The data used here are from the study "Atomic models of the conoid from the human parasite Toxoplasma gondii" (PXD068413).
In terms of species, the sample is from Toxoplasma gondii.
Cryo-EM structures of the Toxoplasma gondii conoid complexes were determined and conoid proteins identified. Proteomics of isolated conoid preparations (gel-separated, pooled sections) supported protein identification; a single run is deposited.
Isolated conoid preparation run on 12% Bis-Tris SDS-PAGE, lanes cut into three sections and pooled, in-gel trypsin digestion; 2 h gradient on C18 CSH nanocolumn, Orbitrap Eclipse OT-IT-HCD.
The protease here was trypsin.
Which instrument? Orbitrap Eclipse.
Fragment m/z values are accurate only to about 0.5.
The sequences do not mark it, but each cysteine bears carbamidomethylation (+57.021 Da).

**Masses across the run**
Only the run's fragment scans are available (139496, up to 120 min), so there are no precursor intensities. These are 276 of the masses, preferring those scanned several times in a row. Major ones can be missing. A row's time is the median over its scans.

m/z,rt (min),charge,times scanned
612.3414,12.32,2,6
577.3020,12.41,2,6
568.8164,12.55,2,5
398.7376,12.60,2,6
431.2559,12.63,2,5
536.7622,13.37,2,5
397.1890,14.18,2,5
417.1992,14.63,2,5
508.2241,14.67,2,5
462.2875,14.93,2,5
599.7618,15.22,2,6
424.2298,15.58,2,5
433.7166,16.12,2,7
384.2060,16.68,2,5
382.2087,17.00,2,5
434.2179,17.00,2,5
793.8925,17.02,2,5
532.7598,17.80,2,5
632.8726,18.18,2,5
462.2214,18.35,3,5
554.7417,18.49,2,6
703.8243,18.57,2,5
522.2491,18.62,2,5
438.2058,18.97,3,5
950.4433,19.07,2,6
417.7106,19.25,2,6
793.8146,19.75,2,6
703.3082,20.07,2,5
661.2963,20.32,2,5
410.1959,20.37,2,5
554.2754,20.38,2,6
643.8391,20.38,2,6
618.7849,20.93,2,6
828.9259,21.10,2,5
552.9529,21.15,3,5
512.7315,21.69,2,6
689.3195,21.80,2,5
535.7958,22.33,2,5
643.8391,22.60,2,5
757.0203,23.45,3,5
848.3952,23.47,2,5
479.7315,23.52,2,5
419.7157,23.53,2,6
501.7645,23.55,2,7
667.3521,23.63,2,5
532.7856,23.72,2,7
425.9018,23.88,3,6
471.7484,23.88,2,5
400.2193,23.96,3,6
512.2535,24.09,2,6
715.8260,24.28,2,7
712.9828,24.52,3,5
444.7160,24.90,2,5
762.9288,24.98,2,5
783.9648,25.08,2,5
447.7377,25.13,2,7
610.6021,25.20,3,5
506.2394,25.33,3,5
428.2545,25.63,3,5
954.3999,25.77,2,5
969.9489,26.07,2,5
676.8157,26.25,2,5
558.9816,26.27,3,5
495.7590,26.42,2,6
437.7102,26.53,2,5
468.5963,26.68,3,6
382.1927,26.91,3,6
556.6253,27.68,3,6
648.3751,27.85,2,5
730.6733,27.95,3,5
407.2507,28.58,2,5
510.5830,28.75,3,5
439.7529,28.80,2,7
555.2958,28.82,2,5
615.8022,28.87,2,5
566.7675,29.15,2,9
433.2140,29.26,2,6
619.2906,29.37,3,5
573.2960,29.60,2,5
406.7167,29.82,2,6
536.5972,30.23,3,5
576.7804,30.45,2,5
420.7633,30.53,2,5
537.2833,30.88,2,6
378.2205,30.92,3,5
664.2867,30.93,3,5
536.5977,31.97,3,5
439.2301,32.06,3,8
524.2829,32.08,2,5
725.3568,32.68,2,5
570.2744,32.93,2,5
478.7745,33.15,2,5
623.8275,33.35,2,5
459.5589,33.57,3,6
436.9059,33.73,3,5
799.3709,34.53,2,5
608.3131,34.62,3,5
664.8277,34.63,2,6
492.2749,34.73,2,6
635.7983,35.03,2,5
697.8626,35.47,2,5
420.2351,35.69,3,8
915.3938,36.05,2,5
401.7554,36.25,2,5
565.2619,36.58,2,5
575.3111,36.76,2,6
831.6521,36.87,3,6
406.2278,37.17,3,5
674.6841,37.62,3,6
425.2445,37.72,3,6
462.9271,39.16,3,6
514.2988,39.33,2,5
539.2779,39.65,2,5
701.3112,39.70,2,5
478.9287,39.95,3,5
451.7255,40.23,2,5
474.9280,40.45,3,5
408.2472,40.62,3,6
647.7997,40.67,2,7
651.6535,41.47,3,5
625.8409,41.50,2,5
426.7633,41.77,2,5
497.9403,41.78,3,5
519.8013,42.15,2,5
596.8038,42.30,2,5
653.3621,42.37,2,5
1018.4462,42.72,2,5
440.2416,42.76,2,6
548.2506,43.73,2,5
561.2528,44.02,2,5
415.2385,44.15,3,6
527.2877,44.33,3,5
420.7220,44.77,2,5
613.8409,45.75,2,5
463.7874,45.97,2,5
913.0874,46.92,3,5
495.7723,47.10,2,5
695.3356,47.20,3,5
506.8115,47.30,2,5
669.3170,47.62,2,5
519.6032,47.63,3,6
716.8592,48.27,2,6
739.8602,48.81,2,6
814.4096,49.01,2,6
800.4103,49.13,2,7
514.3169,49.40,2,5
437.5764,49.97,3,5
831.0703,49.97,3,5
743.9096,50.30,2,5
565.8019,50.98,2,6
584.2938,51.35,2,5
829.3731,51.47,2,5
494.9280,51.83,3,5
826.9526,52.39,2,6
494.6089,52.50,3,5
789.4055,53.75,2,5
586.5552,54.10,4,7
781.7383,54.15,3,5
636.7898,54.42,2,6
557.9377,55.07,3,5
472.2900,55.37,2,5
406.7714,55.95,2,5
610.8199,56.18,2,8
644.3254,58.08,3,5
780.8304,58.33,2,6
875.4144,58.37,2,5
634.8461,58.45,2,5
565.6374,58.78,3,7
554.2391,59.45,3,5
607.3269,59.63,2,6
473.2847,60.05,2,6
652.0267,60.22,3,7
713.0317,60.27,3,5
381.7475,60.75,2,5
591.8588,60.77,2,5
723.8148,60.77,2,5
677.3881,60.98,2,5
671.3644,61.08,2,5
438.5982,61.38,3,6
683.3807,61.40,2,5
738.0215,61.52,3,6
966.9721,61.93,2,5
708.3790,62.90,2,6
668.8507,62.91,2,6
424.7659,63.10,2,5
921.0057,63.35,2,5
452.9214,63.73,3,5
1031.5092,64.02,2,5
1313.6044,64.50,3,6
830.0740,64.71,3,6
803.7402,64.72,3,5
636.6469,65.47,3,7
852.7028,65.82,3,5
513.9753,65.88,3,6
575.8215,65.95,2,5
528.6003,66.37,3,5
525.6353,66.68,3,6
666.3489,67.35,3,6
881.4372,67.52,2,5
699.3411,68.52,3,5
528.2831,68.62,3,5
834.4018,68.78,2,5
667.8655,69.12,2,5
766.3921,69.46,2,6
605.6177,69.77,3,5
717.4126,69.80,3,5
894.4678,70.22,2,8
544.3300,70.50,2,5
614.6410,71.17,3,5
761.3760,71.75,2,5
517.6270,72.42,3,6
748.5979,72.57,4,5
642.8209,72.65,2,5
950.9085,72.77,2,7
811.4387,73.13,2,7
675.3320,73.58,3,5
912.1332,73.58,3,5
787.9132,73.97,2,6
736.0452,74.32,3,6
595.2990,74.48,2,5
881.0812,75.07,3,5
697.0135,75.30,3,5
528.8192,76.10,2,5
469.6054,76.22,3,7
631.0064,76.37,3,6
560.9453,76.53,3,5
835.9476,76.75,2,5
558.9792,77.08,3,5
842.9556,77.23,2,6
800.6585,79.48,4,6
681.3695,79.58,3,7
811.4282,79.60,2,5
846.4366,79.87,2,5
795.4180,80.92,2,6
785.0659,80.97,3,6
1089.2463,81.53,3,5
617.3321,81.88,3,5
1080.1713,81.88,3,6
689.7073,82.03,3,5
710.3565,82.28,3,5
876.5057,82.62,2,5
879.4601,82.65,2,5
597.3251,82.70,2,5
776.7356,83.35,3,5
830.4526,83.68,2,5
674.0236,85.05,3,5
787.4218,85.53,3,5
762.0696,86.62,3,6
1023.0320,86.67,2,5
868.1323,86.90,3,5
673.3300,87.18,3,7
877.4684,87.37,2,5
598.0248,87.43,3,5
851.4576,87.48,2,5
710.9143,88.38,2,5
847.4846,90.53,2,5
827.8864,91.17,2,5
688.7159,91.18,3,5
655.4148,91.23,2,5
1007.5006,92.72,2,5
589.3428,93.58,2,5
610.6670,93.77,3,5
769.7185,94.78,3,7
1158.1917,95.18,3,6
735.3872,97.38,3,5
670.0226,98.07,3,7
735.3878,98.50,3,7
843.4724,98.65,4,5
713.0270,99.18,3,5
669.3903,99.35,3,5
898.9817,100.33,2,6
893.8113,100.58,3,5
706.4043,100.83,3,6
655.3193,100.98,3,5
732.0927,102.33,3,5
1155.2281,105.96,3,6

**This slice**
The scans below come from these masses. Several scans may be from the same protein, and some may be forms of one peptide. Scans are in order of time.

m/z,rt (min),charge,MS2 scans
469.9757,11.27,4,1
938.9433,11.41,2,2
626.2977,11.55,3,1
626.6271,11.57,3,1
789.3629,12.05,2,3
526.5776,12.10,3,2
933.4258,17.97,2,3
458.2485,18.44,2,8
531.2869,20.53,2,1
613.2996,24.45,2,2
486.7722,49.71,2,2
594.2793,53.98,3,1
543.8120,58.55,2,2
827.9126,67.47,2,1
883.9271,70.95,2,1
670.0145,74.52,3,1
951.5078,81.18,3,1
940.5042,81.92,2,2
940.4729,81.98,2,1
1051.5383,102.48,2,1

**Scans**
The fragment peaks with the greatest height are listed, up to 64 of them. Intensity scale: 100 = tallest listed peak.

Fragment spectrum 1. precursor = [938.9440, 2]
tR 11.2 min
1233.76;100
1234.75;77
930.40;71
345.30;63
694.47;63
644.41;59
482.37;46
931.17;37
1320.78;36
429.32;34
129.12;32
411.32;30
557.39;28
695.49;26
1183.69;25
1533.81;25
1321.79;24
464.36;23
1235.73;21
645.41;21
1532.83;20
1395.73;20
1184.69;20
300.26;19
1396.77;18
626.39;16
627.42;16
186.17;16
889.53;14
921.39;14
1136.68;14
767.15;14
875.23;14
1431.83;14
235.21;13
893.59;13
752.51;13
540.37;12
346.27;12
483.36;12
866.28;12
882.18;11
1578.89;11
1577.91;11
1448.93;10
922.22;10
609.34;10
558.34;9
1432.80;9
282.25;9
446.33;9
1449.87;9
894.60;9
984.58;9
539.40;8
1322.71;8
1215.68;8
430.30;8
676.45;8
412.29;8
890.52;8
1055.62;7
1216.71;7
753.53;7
Best match: GGGKEQSPGGEAQPDHPTK 0.99
Assignments: y_12 (1233.76); y_12 13C (1234.75); parent-H2O^2+ (930.40); y_3 (345.30); y_6 (694.47); b_7 (644.41); y_4 (482.37); y_13 (1320.78); b_5 (429.32); y_1-H2O (129.12); b_5-H2O (411.32); b_6 (557.39); y_6 13C (695.49); b_13 (1183.69); y_13 13C (1321.79); y_4-H2O (464.36); b_7 13C (645.41); b_16 (1532.83); b_15 (1395.73); b_13 13C (1184.69); b_4 (300.26); b_15 13C (1396.77); b_7-H2O (626.39); y_11 (1136.68); b_16^2+ (767.15); y_14-NH3 (1431.83); y_8 (893.59); b_6-NH3 (540.37); y_4 13C (483.36); y_17^2+ (882.18); y_15 13C (1578.89); y_15 (1577.91); y_14 (1448.93); b_6 13C (558.34); y_14-NH3 13C (1432.80); b_4-H2O (282.25); y_14 13C (1449.87); y_8 13C (894.60); b_11 (984.58); b_6-H2O (539.40); y_12-H2O (1215.68); b_5 13C (430.30); y_6-H2O (676.45); b_12 (1055.62)

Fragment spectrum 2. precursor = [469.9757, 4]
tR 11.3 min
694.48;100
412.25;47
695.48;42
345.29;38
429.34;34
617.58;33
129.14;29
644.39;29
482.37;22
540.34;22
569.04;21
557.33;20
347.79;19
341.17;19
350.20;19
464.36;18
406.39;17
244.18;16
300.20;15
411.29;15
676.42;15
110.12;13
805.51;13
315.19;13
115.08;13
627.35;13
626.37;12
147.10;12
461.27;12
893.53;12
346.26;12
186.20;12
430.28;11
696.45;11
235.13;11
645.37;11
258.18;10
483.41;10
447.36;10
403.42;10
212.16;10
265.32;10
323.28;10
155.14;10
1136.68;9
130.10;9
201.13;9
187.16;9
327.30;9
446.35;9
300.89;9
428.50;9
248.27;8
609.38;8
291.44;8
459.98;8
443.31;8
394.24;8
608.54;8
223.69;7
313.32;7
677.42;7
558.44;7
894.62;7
The same neutral mass as scan 1, at another charge and at about the same time. The peaks in common include scan 1's b_5, b_6, b_7, y_3, y_4, y_6, y_8 and y_11.
Best match: GGGKEQSPGGEAQPDHPTK 0.99
Assignments: y_6 (694.48); y_6 13C (695.48); y_3 (345.29); b_5 (429.34); y_12^2+ (617.58); y_1-H2O (129.14); b_7 (644.39); y_4 (482.37); y_10^2+ or b_6-NH3 (540.34); y_11^2+ (569.04); b_6 (557.33); y_6^2+ (347.79); y_4-H2O (464.36); b_4 (300.20); b_5-H2O (411.29); y_6-H2O (676.42); immonium H (110.12); y_7-NH3 (805.51); b_2 (115.08); b_7-NH3 (627.35); b_7-H2O (626.37); y_1 (147.10); y_8 (893.53); b_5 13C (430.28); b_7 13C (645.37); y_8^2+ (447.36); y_11 (1136.68); y_3-H2O (327.30); b_10^2+ (428.50); y_2 (248.27); y_12-H2O^2+ (608.54); b_6 13C (558.44); y_8 13C (894.62)

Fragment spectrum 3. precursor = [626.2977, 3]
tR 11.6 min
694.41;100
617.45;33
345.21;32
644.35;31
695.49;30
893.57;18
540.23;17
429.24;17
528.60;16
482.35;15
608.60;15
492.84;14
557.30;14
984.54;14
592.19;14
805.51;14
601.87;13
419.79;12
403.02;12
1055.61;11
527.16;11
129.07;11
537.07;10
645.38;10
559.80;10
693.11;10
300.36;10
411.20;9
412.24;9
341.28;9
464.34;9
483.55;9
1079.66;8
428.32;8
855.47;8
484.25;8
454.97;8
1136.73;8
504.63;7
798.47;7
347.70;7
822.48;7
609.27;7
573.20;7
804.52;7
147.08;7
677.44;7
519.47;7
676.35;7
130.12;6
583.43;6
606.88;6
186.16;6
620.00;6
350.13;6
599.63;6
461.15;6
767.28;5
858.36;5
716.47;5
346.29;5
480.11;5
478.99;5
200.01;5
Same neutral mass as scan 1, in a different charge state and at about the same time. The peaks in common include scan 1's b_7, b_11, b_12, y_3, y_4, y_6, y_8 and y_11.
Best match: GGGKEQSPGGEAQPDHPTK 0.99
Assignments: y_6 (694.41); y_12^2+ (617.45); y_3 (345.21); b_7 (644.35); y_6 13C (695.49); y_8 (893.57); y_10^2+ or b_6-NH3 (540.23); b_5 (429.24); b_12^2+ (528.60); y_4 (482.35); b_11^2+ (492.84); b_6 (557.30); b_11 (984.54); b_13^2+ (592.19); y_7-NH3 (805.51); b_12 (1055.61); y_1-H2O (129.07); b_7 13C (645.38); y_11-H2O^2+ (559.80); b_4 (300.36); b_5-H2O (411.20); y_4-H2O (464.34); y_10 (1079.66); b_10^2+ (428.32); b_10 (855.47); y_11 (1136.73); b_9 (798.47); y_6^2+ (347.70); y_7 (822.48); y_7-H2O (804.52); y_1 (147.08); y_6-NH3 (677.44); b_12-H2O^2+ (519.47); y_6-H2O (676.35); b_13-H2O^2+ (583.43)

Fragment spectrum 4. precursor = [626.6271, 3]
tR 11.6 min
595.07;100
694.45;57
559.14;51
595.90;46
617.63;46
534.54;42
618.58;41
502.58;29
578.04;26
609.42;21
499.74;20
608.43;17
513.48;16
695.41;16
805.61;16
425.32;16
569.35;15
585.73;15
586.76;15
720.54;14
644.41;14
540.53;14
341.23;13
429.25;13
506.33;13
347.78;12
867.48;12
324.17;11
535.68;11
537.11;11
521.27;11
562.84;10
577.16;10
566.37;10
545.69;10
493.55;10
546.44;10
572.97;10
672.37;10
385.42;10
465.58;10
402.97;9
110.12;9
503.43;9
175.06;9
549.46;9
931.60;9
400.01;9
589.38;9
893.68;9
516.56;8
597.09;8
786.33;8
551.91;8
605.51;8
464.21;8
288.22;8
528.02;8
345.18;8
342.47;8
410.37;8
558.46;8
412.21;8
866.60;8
Relative to scan 2, this peptide measures about 0.99 Da heavier. Recurring here: scan 2's b_5, b_7, y_3, y_6, y_11^2+ and y_12^2+.
Best match: GGGKEQSPGGEAQ(+0.98)PDHPTK 0.75; else GGGKEQ(+0.98)SPGGEAQPDHPTK 0.05; else something unlisted 0.20
Assignments (first sequence): y_6 (694.45); y_12^2+ (617.63); y_6 13C (695.41); y_11^2+ (569.35); b_7 (644.41); b_5 (429.25); immonium H (110.12); b_9^2+ (400.01); y_3 (345.18); b_18^2+ (866.60)

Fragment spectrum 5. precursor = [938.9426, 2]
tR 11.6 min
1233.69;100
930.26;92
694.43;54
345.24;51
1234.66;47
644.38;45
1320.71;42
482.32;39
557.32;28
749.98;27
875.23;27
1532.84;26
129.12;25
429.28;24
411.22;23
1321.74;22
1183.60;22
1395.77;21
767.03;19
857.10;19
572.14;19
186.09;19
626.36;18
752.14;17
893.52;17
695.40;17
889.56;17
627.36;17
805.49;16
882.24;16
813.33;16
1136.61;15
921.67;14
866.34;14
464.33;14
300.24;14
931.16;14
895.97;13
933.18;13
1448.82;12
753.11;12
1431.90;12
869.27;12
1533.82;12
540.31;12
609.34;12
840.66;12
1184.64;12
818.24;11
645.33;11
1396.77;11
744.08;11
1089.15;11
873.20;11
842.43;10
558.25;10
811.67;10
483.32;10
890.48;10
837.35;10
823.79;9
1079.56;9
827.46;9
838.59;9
Same neutral mass as scan 3, at another charge and at about the same time. Recurring here: that scan's b_6, b_7, y_3, y_4, y_6, y_8, y_10 and y_11.
Best match: GGGKEQSPGGEAQPDHPTK 0.99
Assignments: y_12 (1233.69); parent-H2O^2+ (930.26); y_6 (694.43); y_3 (345.24); y_12 13C (1234.66); b_7 (644.38); y_13 (1320.71); y_4 (482.32); b_6 (557.32); b_16 (1532.84); y_1-H2O (129.12); b_5 (429.28); b_5-H2O (411.22); y_13 13C (1321.74); b_13 (1183.60); b_15 (1395.77); b_16^2+ (767.03); b_7-H2O (626.36); y_8 (893.52); y_6 13C (695.40); y_7-NH3 (805.49); y_17^2+ (882.24); y_11 (1136.61); y_4-H2O (464.33); b_4 (300.24); y_14 (1448.82); b_16 13C (1533.82); b_6-NH3 (540.31); b_13 13C (1184.64); b_7 13C (645.33); b_15 13C (1396.77); b_6 13C (558.25); y_4 13C (483.32); y_10 (1079.56); a_10 (827.46)

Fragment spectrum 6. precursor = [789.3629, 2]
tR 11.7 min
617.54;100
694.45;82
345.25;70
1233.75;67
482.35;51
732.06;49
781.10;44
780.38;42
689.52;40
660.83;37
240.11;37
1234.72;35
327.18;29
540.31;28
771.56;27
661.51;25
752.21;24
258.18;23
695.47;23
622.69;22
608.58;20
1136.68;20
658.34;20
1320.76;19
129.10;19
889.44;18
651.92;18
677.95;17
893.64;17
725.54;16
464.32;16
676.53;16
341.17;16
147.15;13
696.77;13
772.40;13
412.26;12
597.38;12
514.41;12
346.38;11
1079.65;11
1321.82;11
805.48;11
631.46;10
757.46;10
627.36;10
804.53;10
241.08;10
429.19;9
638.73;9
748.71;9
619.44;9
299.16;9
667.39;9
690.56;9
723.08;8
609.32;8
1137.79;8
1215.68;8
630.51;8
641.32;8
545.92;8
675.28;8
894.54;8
Against scan 5, this peptide measures about 299.16 Da lighter. Shared peaks include that scan's y_4, y_6, y_8, y_10, y_11, y_12 and y_13. Shifted by that mass: scan 5's b_6 to 258.18 (b_2 here).
Best match: EQSPGGEAQPDHPTK 0.99
Assignments: y_12^2+ or b_12^2+ (617.54); y_6 (694.45); b_3 or y_3 (345.25); y_12 (1233.75); y_4 (482.35); parent-H2O^2+ (780.38); y_13^2+ (660.83); b_2-H2O (240.11); y_12 13C (1234.72); b_3-H2O (327.18); y_10^2+ (540.31); b_2 (258.18); y_6 13C (695.47); y_11 (1136.68); y_13 (1320.76); y_1-H2O (129.10); y_8 (893.64); y_4-H2O (464.32); y_6-H2O (676.53); y_1 (147.15); y_5 (597.38); y_10 (1079.65); y_13 13C (1321.82); y_7-NH3 (805.48); y_7-H2O (804.53); b_7-H2O (667.39); y_11 13C (1137.79); y_12-H2O or b_12-H2O (1215.68); y_8 13C (894.54)

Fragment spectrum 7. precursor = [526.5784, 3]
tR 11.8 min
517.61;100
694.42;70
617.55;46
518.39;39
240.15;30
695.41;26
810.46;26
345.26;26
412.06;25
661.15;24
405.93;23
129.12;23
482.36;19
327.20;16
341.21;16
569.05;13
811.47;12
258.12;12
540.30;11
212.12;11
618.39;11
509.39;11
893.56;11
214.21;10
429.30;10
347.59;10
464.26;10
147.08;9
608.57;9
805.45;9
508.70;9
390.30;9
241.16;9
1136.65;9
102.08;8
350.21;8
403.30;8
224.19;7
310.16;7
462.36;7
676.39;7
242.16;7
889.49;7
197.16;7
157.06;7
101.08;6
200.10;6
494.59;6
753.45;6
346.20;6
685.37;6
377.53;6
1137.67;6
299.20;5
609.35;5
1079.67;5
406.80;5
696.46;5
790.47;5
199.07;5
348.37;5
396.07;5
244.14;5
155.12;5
The same neutral mass as scan 6, at another charge and at about the same time. Recurring here: that scan's b_2, y_1, y_4, y_6, y_8, y_10, y_11 and y_13^2+.
Best match: EQSPGGEAQPDHPTK 0.99
Assignments: y_6 (694.42); y_12^2+ or b_12^2+ (617.55); b_2-H2O (240.15); y_6 13C (695.41); y_3 (345.26); y_7^2+ or y_12^3+ (412.06); y_13^2+ (661.15); y_1-H2O (129.12); y_4 (482.36); b_3-H2O or y_3-H2O (327.20); y_11^2+ (569.05); b_2 (258.12); y_8 (893.56); y_4-H2O (464.26); y_1 (147.08); y_12-H2O^2+ or b_12-H2O^2+ (608.57); y_7-NH3 (805.45); y_11 (1136.65); a_1 (102.08); y_6-H2O (676.39); b_7 (685.37); y_11 13C (1137.67); y_5^2+ (299.20); y_10 (1079.67)

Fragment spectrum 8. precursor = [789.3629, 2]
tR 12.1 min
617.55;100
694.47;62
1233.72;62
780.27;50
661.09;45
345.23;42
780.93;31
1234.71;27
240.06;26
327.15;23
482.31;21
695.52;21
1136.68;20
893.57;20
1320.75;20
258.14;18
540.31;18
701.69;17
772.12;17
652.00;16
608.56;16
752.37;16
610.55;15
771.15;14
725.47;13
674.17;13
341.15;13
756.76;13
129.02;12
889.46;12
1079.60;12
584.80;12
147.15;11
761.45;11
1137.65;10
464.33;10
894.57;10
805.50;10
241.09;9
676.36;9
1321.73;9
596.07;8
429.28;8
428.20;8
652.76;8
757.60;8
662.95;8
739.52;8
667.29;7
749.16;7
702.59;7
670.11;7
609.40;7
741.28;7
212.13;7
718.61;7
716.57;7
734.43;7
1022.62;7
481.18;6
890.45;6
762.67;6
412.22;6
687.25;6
The same precursor as scan 6 and at about the same time. Shared peaks include that scan's y_6, y_8, y_10, y_10^2+, y_11, y_12, y_13 and y_13^2+.
Best match: EQSPGGEAQPDHPTK 0.99
Assignments: y_12^2+ or b_12^2+ (617.55); y_6 (694.47); y_12 (1233.72); parent-H2O^2+ (780.27); y_13^2+ (661.09); b_3 or y_3 (345.23); y_12 13C (1234.71); b_3-H2O (327.15); b_5-NH3 or y_4 (482.31); y_6 13C (695.52); y_11 (1136.68); y_8 (893.57); y_13 (1320.75); b_2 (258.14); y_10^2+ (540.31); y_13-H2O^2+ (652.00); y_12-H2O^2+ or b_12-H2O^2+ (608.56); y_10 (1079.60); y_1 (147.15); y_11 13C (1137.65); y_4-H2O (464.33); y_8 13C (894.57); y_7-NH3 (805.50); y_6-H2O (676.36); y_13 13C (1321.73); b_8-NH3 (739.52); b_7-H2O (667.29); y_9 (1022.62); b_5-H2O (481.18)

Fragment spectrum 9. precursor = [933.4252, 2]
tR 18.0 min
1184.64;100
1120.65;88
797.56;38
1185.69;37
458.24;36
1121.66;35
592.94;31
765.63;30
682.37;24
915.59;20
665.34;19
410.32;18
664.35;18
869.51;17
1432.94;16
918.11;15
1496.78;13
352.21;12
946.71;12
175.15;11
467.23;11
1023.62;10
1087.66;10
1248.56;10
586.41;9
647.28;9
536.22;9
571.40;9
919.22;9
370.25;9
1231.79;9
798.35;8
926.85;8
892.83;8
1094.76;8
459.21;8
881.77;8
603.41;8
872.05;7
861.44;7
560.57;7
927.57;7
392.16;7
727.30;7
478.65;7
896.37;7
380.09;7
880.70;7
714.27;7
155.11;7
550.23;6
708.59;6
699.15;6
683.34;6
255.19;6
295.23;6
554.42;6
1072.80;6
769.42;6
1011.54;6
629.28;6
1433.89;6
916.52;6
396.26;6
Best match: TGGGPPSQPPEM(+15.99)QQPADR 0.99
Assignments: y_10 (1184.64); y_14^2+ (797.56); y_10 13C (1185.69); y_4 (458.24); y_10^2+ (592.94); b_8 (682.37); b_8-NH3 (665.34); b_8-H2O (664.35); y_13 (1496.78); b_5-H2O (352.21); y_1 (175.15); b_6 (467.23); y_9 (1087.66); y_5 (586.41); b_7-H2O (536.22); b_5 (370.25); y_4 13C (459.21); y_7 (861.44); y_6 (714.27); b_8 13C (683.34); b_4-H2O (255.19); b_7 (554.42)

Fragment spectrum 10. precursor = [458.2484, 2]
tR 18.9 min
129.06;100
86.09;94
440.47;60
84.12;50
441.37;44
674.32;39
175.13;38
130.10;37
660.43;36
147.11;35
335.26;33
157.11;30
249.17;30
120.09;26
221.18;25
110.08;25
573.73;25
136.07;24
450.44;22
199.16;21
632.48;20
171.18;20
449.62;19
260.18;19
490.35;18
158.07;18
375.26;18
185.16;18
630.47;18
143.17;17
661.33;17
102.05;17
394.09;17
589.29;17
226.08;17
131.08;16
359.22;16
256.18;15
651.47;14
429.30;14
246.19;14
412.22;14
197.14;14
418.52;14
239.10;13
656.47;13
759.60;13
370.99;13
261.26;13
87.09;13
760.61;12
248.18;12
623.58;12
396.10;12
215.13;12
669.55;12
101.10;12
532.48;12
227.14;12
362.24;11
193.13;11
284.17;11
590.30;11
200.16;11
Best match: GVVAVDEAR 0.99
Assignments: a_2 (129.06); y_1 (175.13); y_6 (660.43); b_2 (157.11); y_4 (490.35); y_3 (375.26); y_6 13C (661.33); y_5 (589.29); b_3 (256.18); y_2 (246.19); y_7 (759.60)

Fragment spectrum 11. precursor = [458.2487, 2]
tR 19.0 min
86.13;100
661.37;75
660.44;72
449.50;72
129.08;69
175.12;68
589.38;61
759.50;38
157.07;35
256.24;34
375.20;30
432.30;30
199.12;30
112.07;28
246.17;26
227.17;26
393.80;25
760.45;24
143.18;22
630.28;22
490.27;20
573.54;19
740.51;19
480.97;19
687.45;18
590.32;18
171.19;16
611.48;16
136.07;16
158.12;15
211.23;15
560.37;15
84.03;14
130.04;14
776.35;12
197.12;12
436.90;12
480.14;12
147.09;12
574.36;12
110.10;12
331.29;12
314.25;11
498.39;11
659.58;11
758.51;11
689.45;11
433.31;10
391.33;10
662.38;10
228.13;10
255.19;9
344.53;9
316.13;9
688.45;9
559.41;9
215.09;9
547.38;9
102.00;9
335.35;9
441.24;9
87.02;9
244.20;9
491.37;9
Same precursor as scan 10 and at about the same time. Recurring here: that scan's b_3, y_1, y_2, y_3, y_4, y_5, y_6 and y_7.
Best match: GVVAVDEAR 0.99
Assignments: y_6 (660.44); parent-H2O^2+ (449.50); a_2 (129.08); y_1 (175.12); y_5 (589.38); y_7 (759.50); b_2 (157.07); b_3 (256.24); y_3 (375.20); y_2 (246.17); y_7 13C (760.45); y_4 (490.27); y_5 13C (590.32); y_4 13C (491.37)

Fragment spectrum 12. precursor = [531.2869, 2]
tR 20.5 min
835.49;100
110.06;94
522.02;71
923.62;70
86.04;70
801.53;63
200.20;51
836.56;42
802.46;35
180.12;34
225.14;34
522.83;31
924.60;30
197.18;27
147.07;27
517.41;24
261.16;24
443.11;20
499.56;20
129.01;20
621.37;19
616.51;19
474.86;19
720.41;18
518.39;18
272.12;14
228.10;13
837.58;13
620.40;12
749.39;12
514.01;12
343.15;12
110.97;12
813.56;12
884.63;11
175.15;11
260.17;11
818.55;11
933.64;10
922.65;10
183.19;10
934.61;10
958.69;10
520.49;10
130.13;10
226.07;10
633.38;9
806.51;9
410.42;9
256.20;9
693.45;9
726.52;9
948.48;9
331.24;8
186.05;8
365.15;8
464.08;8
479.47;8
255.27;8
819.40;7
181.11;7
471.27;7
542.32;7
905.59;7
Best match: IM(+15.99)GQVGEAIK 0.99
Assignments: parent-H2O^2+ (522.02); y_8 (801.53); y_1 (147.07); y_5 (517.41); b_2 (261.16); y_6 (616.51); y_9^2+ (474.86); y_2 (260.17); y_7-H2O (726.52); y_9 (948.48); y_3 (331.24)

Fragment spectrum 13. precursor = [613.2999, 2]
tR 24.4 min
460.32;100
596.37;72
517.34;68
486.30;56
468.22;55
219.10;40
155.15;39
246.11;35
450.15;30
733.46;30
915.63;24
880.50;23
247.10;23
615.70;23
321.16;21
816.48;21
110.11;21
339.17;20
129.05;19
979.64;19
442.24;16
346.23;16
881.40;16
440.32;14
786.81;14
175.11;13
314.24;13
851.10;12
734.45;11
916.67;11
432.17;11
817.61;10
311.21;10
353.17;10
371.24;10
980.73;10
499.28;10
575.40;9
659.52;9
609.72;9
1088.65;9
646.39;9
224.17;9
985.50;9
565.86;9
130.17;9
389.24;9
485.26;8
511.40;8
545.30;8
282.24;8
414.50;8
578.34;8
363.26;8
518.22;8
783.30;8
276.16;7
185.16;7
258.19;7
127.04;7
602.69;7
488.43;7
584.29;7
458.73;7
Best match: M(+15.99)VVM(+15.99)SATLDAR 0.90
Assignments: a_2 (219.10); y_2 (246.11); y_7 (733.46); y_8 (880.50); y_9 (979.64); b_3 (346.23); y_8 13C (881.40); y_1 (175.11); y_7 13C (734.45); y_9 13C (980.73); y_5 (575.40); y_6 (646.39)

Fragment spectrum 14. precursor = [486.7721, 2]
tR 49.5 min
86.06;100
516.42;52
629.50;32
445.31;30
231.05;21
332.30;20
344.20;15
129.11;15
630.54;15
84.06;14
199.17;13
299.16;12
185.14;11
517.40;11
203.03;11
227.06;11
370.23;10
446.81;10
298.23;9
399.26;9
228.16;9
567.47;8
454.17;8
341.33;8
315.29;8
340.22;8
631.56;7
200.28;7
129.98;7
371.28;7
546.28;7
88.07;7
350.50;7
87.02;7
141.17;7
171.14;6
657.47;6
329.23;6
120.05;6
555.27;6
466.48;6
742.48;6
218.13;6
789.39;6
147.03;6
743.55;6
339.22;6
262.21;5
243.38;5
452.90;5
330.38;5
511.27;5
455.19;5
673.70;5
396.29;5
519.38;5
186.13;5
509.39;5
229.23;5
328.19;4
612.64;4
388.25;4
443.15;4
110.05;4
Best match: DDLLAINAK 0.99
Assignments: immonium L/I (86.06); y_5 (516.42); y_6 (629.50); y_4 (445.31); b_2 (231.05); y_3 (332.30); b_3 (344.20); y_1-H2O (129.11); y_6 13C (630.54); y_5 13C (517.40); a_2 (203.03); a_1 (88.07); y_7 (742.48); y_2 (218.13)

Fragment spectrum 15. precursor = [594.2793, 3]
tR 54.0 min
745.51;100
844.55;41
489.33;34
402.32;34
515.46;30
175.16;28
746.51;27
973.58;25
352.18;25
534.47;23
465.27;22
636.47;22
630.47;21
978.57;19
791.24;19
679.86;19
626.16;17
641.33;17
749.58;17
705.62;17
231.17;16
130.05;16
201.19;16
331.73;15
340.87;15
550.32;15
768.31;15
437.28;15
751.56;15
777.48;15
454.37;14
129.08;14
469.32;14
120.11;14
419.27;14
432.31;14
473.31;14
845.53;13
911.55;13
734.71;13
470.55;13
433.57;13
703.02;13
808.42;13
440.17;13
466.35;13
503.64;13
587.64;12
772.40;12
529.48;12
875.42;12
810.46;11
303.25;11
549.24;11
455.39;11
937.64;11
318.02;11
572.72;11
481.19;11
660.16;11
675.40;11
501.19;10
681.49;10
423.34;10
Best match: M(+15.99)GM(+15.99)ISQQEVDDIVQR 0.99
Assignments: y_6 (745.51); y_7 (844.55); y_3 (402.32); y_4 (515.46); y_1 (175.16); y_6 13C (746.51); y_8 (973.58); b_3 (352.18); b_4 (465.27); y_5 (630.47); a_4 (437.28); b_8^2+ (469.32); a_1 (120.11); y_7 13C (845.53); b_7 (808.42); y_2 (303.25); b_12-H2O^2+ (681.49)

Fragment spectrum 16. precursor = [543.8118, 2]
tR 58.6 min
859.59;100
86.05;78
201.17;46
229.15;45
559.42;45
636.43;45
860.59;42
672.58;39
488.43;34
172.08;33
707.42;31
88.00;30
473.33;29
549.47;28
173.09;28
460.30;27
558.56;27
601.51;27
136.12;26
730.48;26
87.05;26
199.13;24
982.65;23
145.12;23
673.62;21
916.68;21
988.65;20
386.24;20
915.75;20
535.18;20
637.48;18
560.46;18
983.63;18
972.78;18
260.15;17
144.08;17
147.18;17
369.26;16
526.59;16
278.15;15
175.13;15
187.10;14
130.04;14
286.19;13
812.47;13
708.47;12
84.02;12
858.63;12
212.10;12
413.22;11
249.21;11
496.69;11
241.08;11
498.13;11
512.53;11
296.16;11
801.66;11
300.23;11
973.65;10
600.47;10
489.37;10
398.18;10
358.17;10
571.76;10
Best match: NGGGEIVSLLK 0.99
Assignments: immonium L/I (86.05); a_3 (201.17); b_3 (229.15); y_5 (559.42); y_6 (672.58); b_2 (172.08); y_4 (460.30); y_6 13C (673.62); y_5 13C (560.46); y_2 (260.15); a_2 (144.08); y_1 (147.18); b_4 (286.19); y_8 (858.63); b_3-NH3 (212.10); y_7 (801.66); b_5-NH3 (398.18)

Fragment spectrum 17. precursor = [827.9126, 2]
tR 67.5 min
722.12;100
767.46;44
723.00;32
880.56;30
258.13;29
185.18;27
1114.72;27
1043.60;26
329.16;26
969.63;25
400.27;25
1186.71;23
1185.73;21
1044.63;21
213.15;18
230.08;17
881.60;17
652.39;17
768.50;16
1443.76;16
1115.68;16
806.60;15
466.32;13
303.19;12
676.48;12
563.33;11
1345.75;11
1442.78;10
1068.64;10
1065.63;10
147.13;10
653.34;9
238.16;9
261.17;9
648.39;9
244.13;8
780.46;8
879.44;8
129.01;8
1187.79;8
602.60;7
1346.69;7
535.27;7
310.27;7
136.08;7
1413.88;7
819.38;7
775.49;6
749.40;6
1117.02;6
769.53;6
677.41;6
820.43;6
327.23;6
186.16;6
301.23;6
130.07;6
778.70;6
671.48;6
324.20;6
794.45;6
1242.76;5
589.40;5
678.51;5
Best match: VLPCAAYLN(+0.98)GEYGVK 0.95
Assignments: y_13^2+ (722.12); y_7 (767.46); y_8 (880.56); a_2 (185.18); y_10 (1114.72); y_9 (1043.60); y_11 (1185.73); y_9 13C (1044.63); b_2 (213.15); y_8 13C (881.60); y_6 (652.39); y_7 13C (768.50); y_10 13C (1115.68); y_4 (466.32); y_3 (303.19); y_12 (1345.75); y_13 (1442.78); y_1 (147.13); y_6 13C (653.34); y_12 13C (1346.69); b_3 (310.27); immonium Y (136.08); b_7 (775.49); y_7-H2O (749.40); y_14^2+ (778.70)

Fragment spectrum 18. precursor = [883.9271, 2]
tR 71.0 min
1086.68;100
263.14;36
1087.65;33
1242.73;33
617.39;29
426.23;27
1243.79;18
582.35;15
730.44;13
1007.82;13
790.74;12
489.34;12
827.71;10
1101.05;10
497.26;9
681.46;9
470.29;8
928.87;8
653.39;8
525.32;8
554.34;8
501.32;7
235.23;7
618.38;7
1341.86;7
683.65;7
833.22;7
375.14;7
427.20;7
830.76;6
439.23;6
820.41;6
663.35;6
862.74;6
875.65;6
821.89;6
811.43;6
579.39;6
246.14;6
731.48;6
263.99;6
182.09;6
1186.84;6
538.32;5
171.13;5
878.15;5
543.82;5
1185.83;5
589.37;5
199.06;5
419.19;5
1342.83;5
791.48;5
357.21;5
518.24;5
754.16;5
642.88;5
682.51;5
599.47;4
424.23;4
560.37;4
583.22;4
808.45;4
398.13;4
Best match: DM(+15.99)YVGVPCVIGAGGVEK 0.99
Assignments: y_11 (1086.68); b_2 (263.14); y_11 13C (1087.65); y_13 (1242.73); y_7 (617.39); b_3 (426.23); y_13 13C (1243.79); b_5 (582.35); y_8 (730.44); y_5 (489.34); a_4 (497.26); b_6 (681.46); a_6 (653.39); b_4 (525.32); a_5 (554.34); a_2 (235.23); y_7 13C (618.38); y_14 (1341.86); b_3 13C (427.20); b_6-H2O (663.35); b_2-NH3 (246.14); y_8 13C (731.48); y_12 (1185.83); y_14 13C (1342.83); b_6 13C (682.51); y_7-H2O (599.47); y_6 (560.37); b_5 13C (583.22); a_3 (398.13)

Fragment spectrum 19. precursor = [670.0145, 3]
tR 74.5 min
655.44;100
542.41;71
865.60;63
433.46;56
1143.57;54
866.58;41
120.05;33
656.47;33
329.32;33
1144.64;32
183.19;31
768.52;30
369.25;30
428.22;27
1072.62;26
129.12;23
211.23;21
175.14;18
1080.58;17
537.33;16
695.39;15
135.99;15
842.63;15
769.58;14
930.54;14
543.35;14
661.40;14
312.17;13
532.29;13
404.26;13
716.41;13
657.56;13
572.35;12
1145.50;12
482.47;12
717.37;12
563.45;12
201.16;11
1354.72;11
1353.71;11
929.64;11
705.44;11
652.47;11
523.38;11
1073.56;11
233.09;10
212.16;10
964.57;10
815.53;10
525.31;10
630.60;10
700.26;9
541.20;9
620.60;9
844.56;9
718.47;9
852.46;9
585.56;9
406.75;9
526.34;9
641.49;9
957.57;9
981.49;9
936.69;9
Best match: KFQQYFDDAPILNVPGR 0.99
Assignments: y_6 (655.44); y_5 (542.41); y_8 (865.60); y_8^2+ (433.46); b_9 (1143.57); y_8 13C (866.58); immonium F (120.05); y_6 13C (656.47); y_3 (329.32); b_9 13C (1144.64); y_7 (768.52); y_4 (428.22); b_8 (1072.62); y_1 (175.14); b_5 (695.39); immonium Y (135.99); y_7 13C (769.58); y_5 13C (543.35); y_3-NH3 (312.17); b_4 (532.29); b_3 (404.26); b_9^2+ (572.35); b_9-H2O^2+ (563.45); b_11 13C (1354.72); b_11 (1353.71); b_8 13C (1073.56); y_5-NH3 (525.31); b_7 (957.57); y_9 (936.69)

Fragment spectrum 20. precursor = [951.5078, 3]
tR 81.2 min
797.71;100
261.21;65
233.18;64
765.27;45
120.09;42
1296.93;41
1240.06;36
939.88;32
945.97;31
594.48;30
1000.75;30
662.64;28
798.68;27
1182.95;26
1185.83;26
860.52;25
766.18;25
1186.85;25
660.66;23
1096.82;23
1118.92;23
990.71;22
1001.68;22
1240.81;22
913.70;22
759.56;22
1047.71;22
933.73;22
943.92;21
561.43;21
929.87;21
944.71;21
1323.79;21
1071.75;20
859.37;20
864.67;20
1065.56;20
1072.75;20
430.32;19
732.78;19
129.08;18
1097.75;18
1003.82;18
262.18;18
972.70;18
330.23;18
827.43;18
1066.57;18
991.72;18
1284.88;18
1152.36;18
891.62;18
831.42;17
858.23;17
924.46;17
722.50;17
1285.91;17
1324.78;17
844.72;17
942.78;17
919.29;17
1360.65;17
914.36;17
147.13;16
Best match: unassigned

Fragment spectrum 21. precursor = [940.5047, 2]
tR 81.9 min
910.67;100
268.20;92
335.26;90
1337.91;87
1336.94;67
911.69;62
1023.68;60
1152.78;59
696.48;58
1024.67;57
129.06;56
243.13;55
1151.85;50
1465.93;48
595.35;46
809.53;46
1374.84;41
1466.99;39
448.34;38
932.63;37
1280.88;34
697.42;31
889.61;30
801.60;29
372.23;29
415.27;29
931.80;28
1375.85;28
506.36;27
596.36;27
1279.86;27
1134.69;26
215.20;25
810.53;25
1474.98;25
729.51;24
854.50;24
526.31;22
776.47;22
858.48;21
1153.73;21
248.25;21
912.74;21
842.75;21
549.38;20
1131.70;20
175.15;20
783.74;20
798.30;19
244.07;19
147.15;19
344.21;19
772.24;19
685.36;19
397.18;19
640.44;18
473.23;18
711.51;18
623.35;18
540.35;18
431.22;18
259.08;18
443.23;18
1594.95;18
Best match: ATLEEGQQLTLTFISTK 0.99
Assignments: y_8 (910.67); b_3-H2O (268.20); y_3 (335.26); y_12 (1336.94); y_8 13C (911.69); y_9 (1023.68); y_6 (696.48); y_10 (1151.85); y_13 (1465.93); y_5 (595.35); y_7 (809.53); y_13 13C (1466.99); y_4 (448.34); y_6 13C (697.42); b_4 (415.27); parent-H2O^2+ (931.80); y_11 (1279.86); y_10-NH3 (1134.69); y_7 13C (810.53); b_7 (729.51); y_15^2+ (854.50); b_5-H2O (526.31); y_2 (248.25); y_14^2+ (798.30); y_1 (147.15); b_4-H2O (397.18); y_11^2+ (640.44); b_7-H2O (711.51); y_4-NH3 (431.22); y_14 (1594.95)

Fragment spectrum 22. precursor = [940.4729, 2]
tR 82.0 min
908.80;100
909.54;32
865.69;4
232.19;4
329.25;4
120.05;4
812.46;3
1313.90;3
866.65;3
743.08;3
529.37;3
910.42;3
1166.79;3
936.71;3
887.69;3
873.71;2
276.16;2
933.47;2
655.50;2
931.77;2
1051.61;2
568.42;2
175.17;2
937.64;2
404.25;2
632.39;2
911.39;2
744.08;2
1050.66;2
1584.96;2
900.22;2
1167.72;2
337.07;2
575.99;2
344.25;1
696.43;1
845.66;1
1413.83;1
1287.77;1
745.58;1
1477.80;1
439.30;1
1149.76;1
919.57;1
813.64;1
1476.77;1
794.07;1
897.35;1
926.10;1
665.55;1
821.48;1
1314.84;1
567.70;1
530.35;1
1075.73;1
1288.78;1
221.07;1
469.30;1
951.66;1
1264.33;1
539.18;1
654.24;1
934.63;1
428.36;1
Relative to scan 19, this peptide measures about 128.09 Da lighter. Shared peaks include scan 19's y_1, y_3, y_4, y_6, y_8 and y_9. Moved by the same mass: scan 19's b_3 to 276.16 (b_2 here).
Best match: FQQYFDDAPILNVPGR 0.99
Assignments: y_8 (865.69); y_2 (232.19); y_3 (329.25); b_6-NH3 (812.46); y_12 (1313.90); y_11 (1166.79); y_9 (936.71); b_2 (276.16); y_6 (655.50); y_10 (1051.61); y_1 (175.17); y_9 13C (937.64); y_11 13C (1167.72); b_6-NH3 13C (813.64); y_12 13C (1314.84); y_4 (428.36)

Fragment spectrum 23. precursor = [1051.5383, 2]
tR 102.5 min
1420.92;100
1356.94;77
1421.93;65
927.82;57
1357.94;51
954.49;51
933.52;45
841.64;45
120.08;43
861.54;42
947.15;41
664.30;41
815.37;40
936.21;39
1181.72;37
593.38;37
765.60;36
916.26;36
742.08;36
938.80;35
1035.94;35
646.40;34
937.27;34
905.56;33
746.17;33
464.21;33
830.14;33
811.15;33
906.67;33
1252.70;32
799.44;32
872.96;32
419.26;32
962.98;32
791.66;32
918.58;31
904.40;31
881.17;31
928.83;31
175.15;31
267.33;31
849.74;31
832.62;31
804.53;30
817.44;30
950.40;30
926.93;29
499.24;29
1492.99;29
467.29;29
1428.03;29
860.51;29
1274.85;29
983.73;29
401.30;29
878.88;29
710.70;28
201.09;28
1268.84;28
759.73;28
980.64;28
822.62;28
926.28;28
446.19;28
Best match: TGSAFFAPAAAGVLM(+15.99)AEAYLK 0.90
Assignments: y_14 (1420.92); y_14 13C (1421.93); y_8 (954.49); y_7 (841.64); immonium F (120.08); y_11 (1181.72); b_6-H2O (593.38); b_5 (464.21); y_12 (1252.70); a_9 (822.62); b_5-H2O (446.19)

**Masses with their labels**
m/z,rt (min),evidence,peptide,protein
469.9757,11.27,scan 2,GGGKEQSPGGEAQPDHPTK,MIC1
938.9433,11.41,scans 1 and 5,GGGKEQSPGGEAQPDHPTK,MIC1
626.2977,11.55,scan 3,GGGKEQSPGGEAQPDHPTK,MIC1
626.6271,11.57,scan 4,GGGKEQSPGGEAQ(+0.98)PDHPTK (uncertain),"MIC1, if the peptide is right"
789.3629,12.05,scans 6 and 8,EQSPGGEAQPDHPTK,MIC1
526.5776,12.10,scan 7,EQSPGGEAQPDHPTK,MIC1
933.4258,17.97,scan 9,TGGGPPSQPPEM(+15.99)QQPADR,MIC1
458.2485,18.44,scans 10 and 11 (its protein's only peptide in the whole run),GVVAVDEAR,Transmembrane protein (S8FAM9) (rests on one peptide)
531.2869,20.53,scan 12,IM(+15.99)GQVGEAIK,MDH
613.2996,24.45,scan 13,M(+15.99)VVM(+15.99)SATLDAR,RNA helicase (A0A125YS58)
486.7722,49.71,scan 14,DDLLAINAK,MDH
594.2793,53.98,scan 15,M(+15.99)GM(+15.99)ISQQEVDDIVQR,MDH
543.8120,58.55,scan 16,NGGGEIVSLLK,MDH
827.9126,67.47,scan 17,VLPCAAYLN(+0.98)GEYGVK,MDH
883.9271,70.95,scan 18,DM(+15.99)YVGVPCVIGAGGVEK,MDH
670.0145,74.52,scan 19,KFQQYFDDAPILNVPGR,RNA helicase (A0A125YS58)
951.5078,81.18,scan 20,no label,-
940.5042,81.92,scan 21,ATLEEGQQLTLTFISTK,MIC1
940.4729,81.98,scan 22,FQQYFDDAPILNVPGR,RNA helicase (A0A125YS58)
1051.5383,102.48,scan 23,TGSAFFAPAAAGVLM(+15.99)AEAYLK,MDH

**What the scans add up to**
- Scans 1, 2, 3, 5, 6, 7, 8, 9 and 21: 4 peptides of Micronemal protein 1 (MIC1, O00834). These scans cover residues 262-279, 284-302 and 330-346 of its 456 residues. Scan 4 may belong here too.
- Scans 12, 14, 15, 16, 17, 18 and 23: 7 peptides of L-lactate dehydrogenase (MDH, A0A125YSM5). These scans cover residues 285-303, 395-409, 412-443 and 448-479 of its 511 residues.
- Scans 13, 19 and 22: 3 peptides of RNA helicase (TGME49_233520, A0A125YS58). These scans cover residues 272-299 of its 801 residues.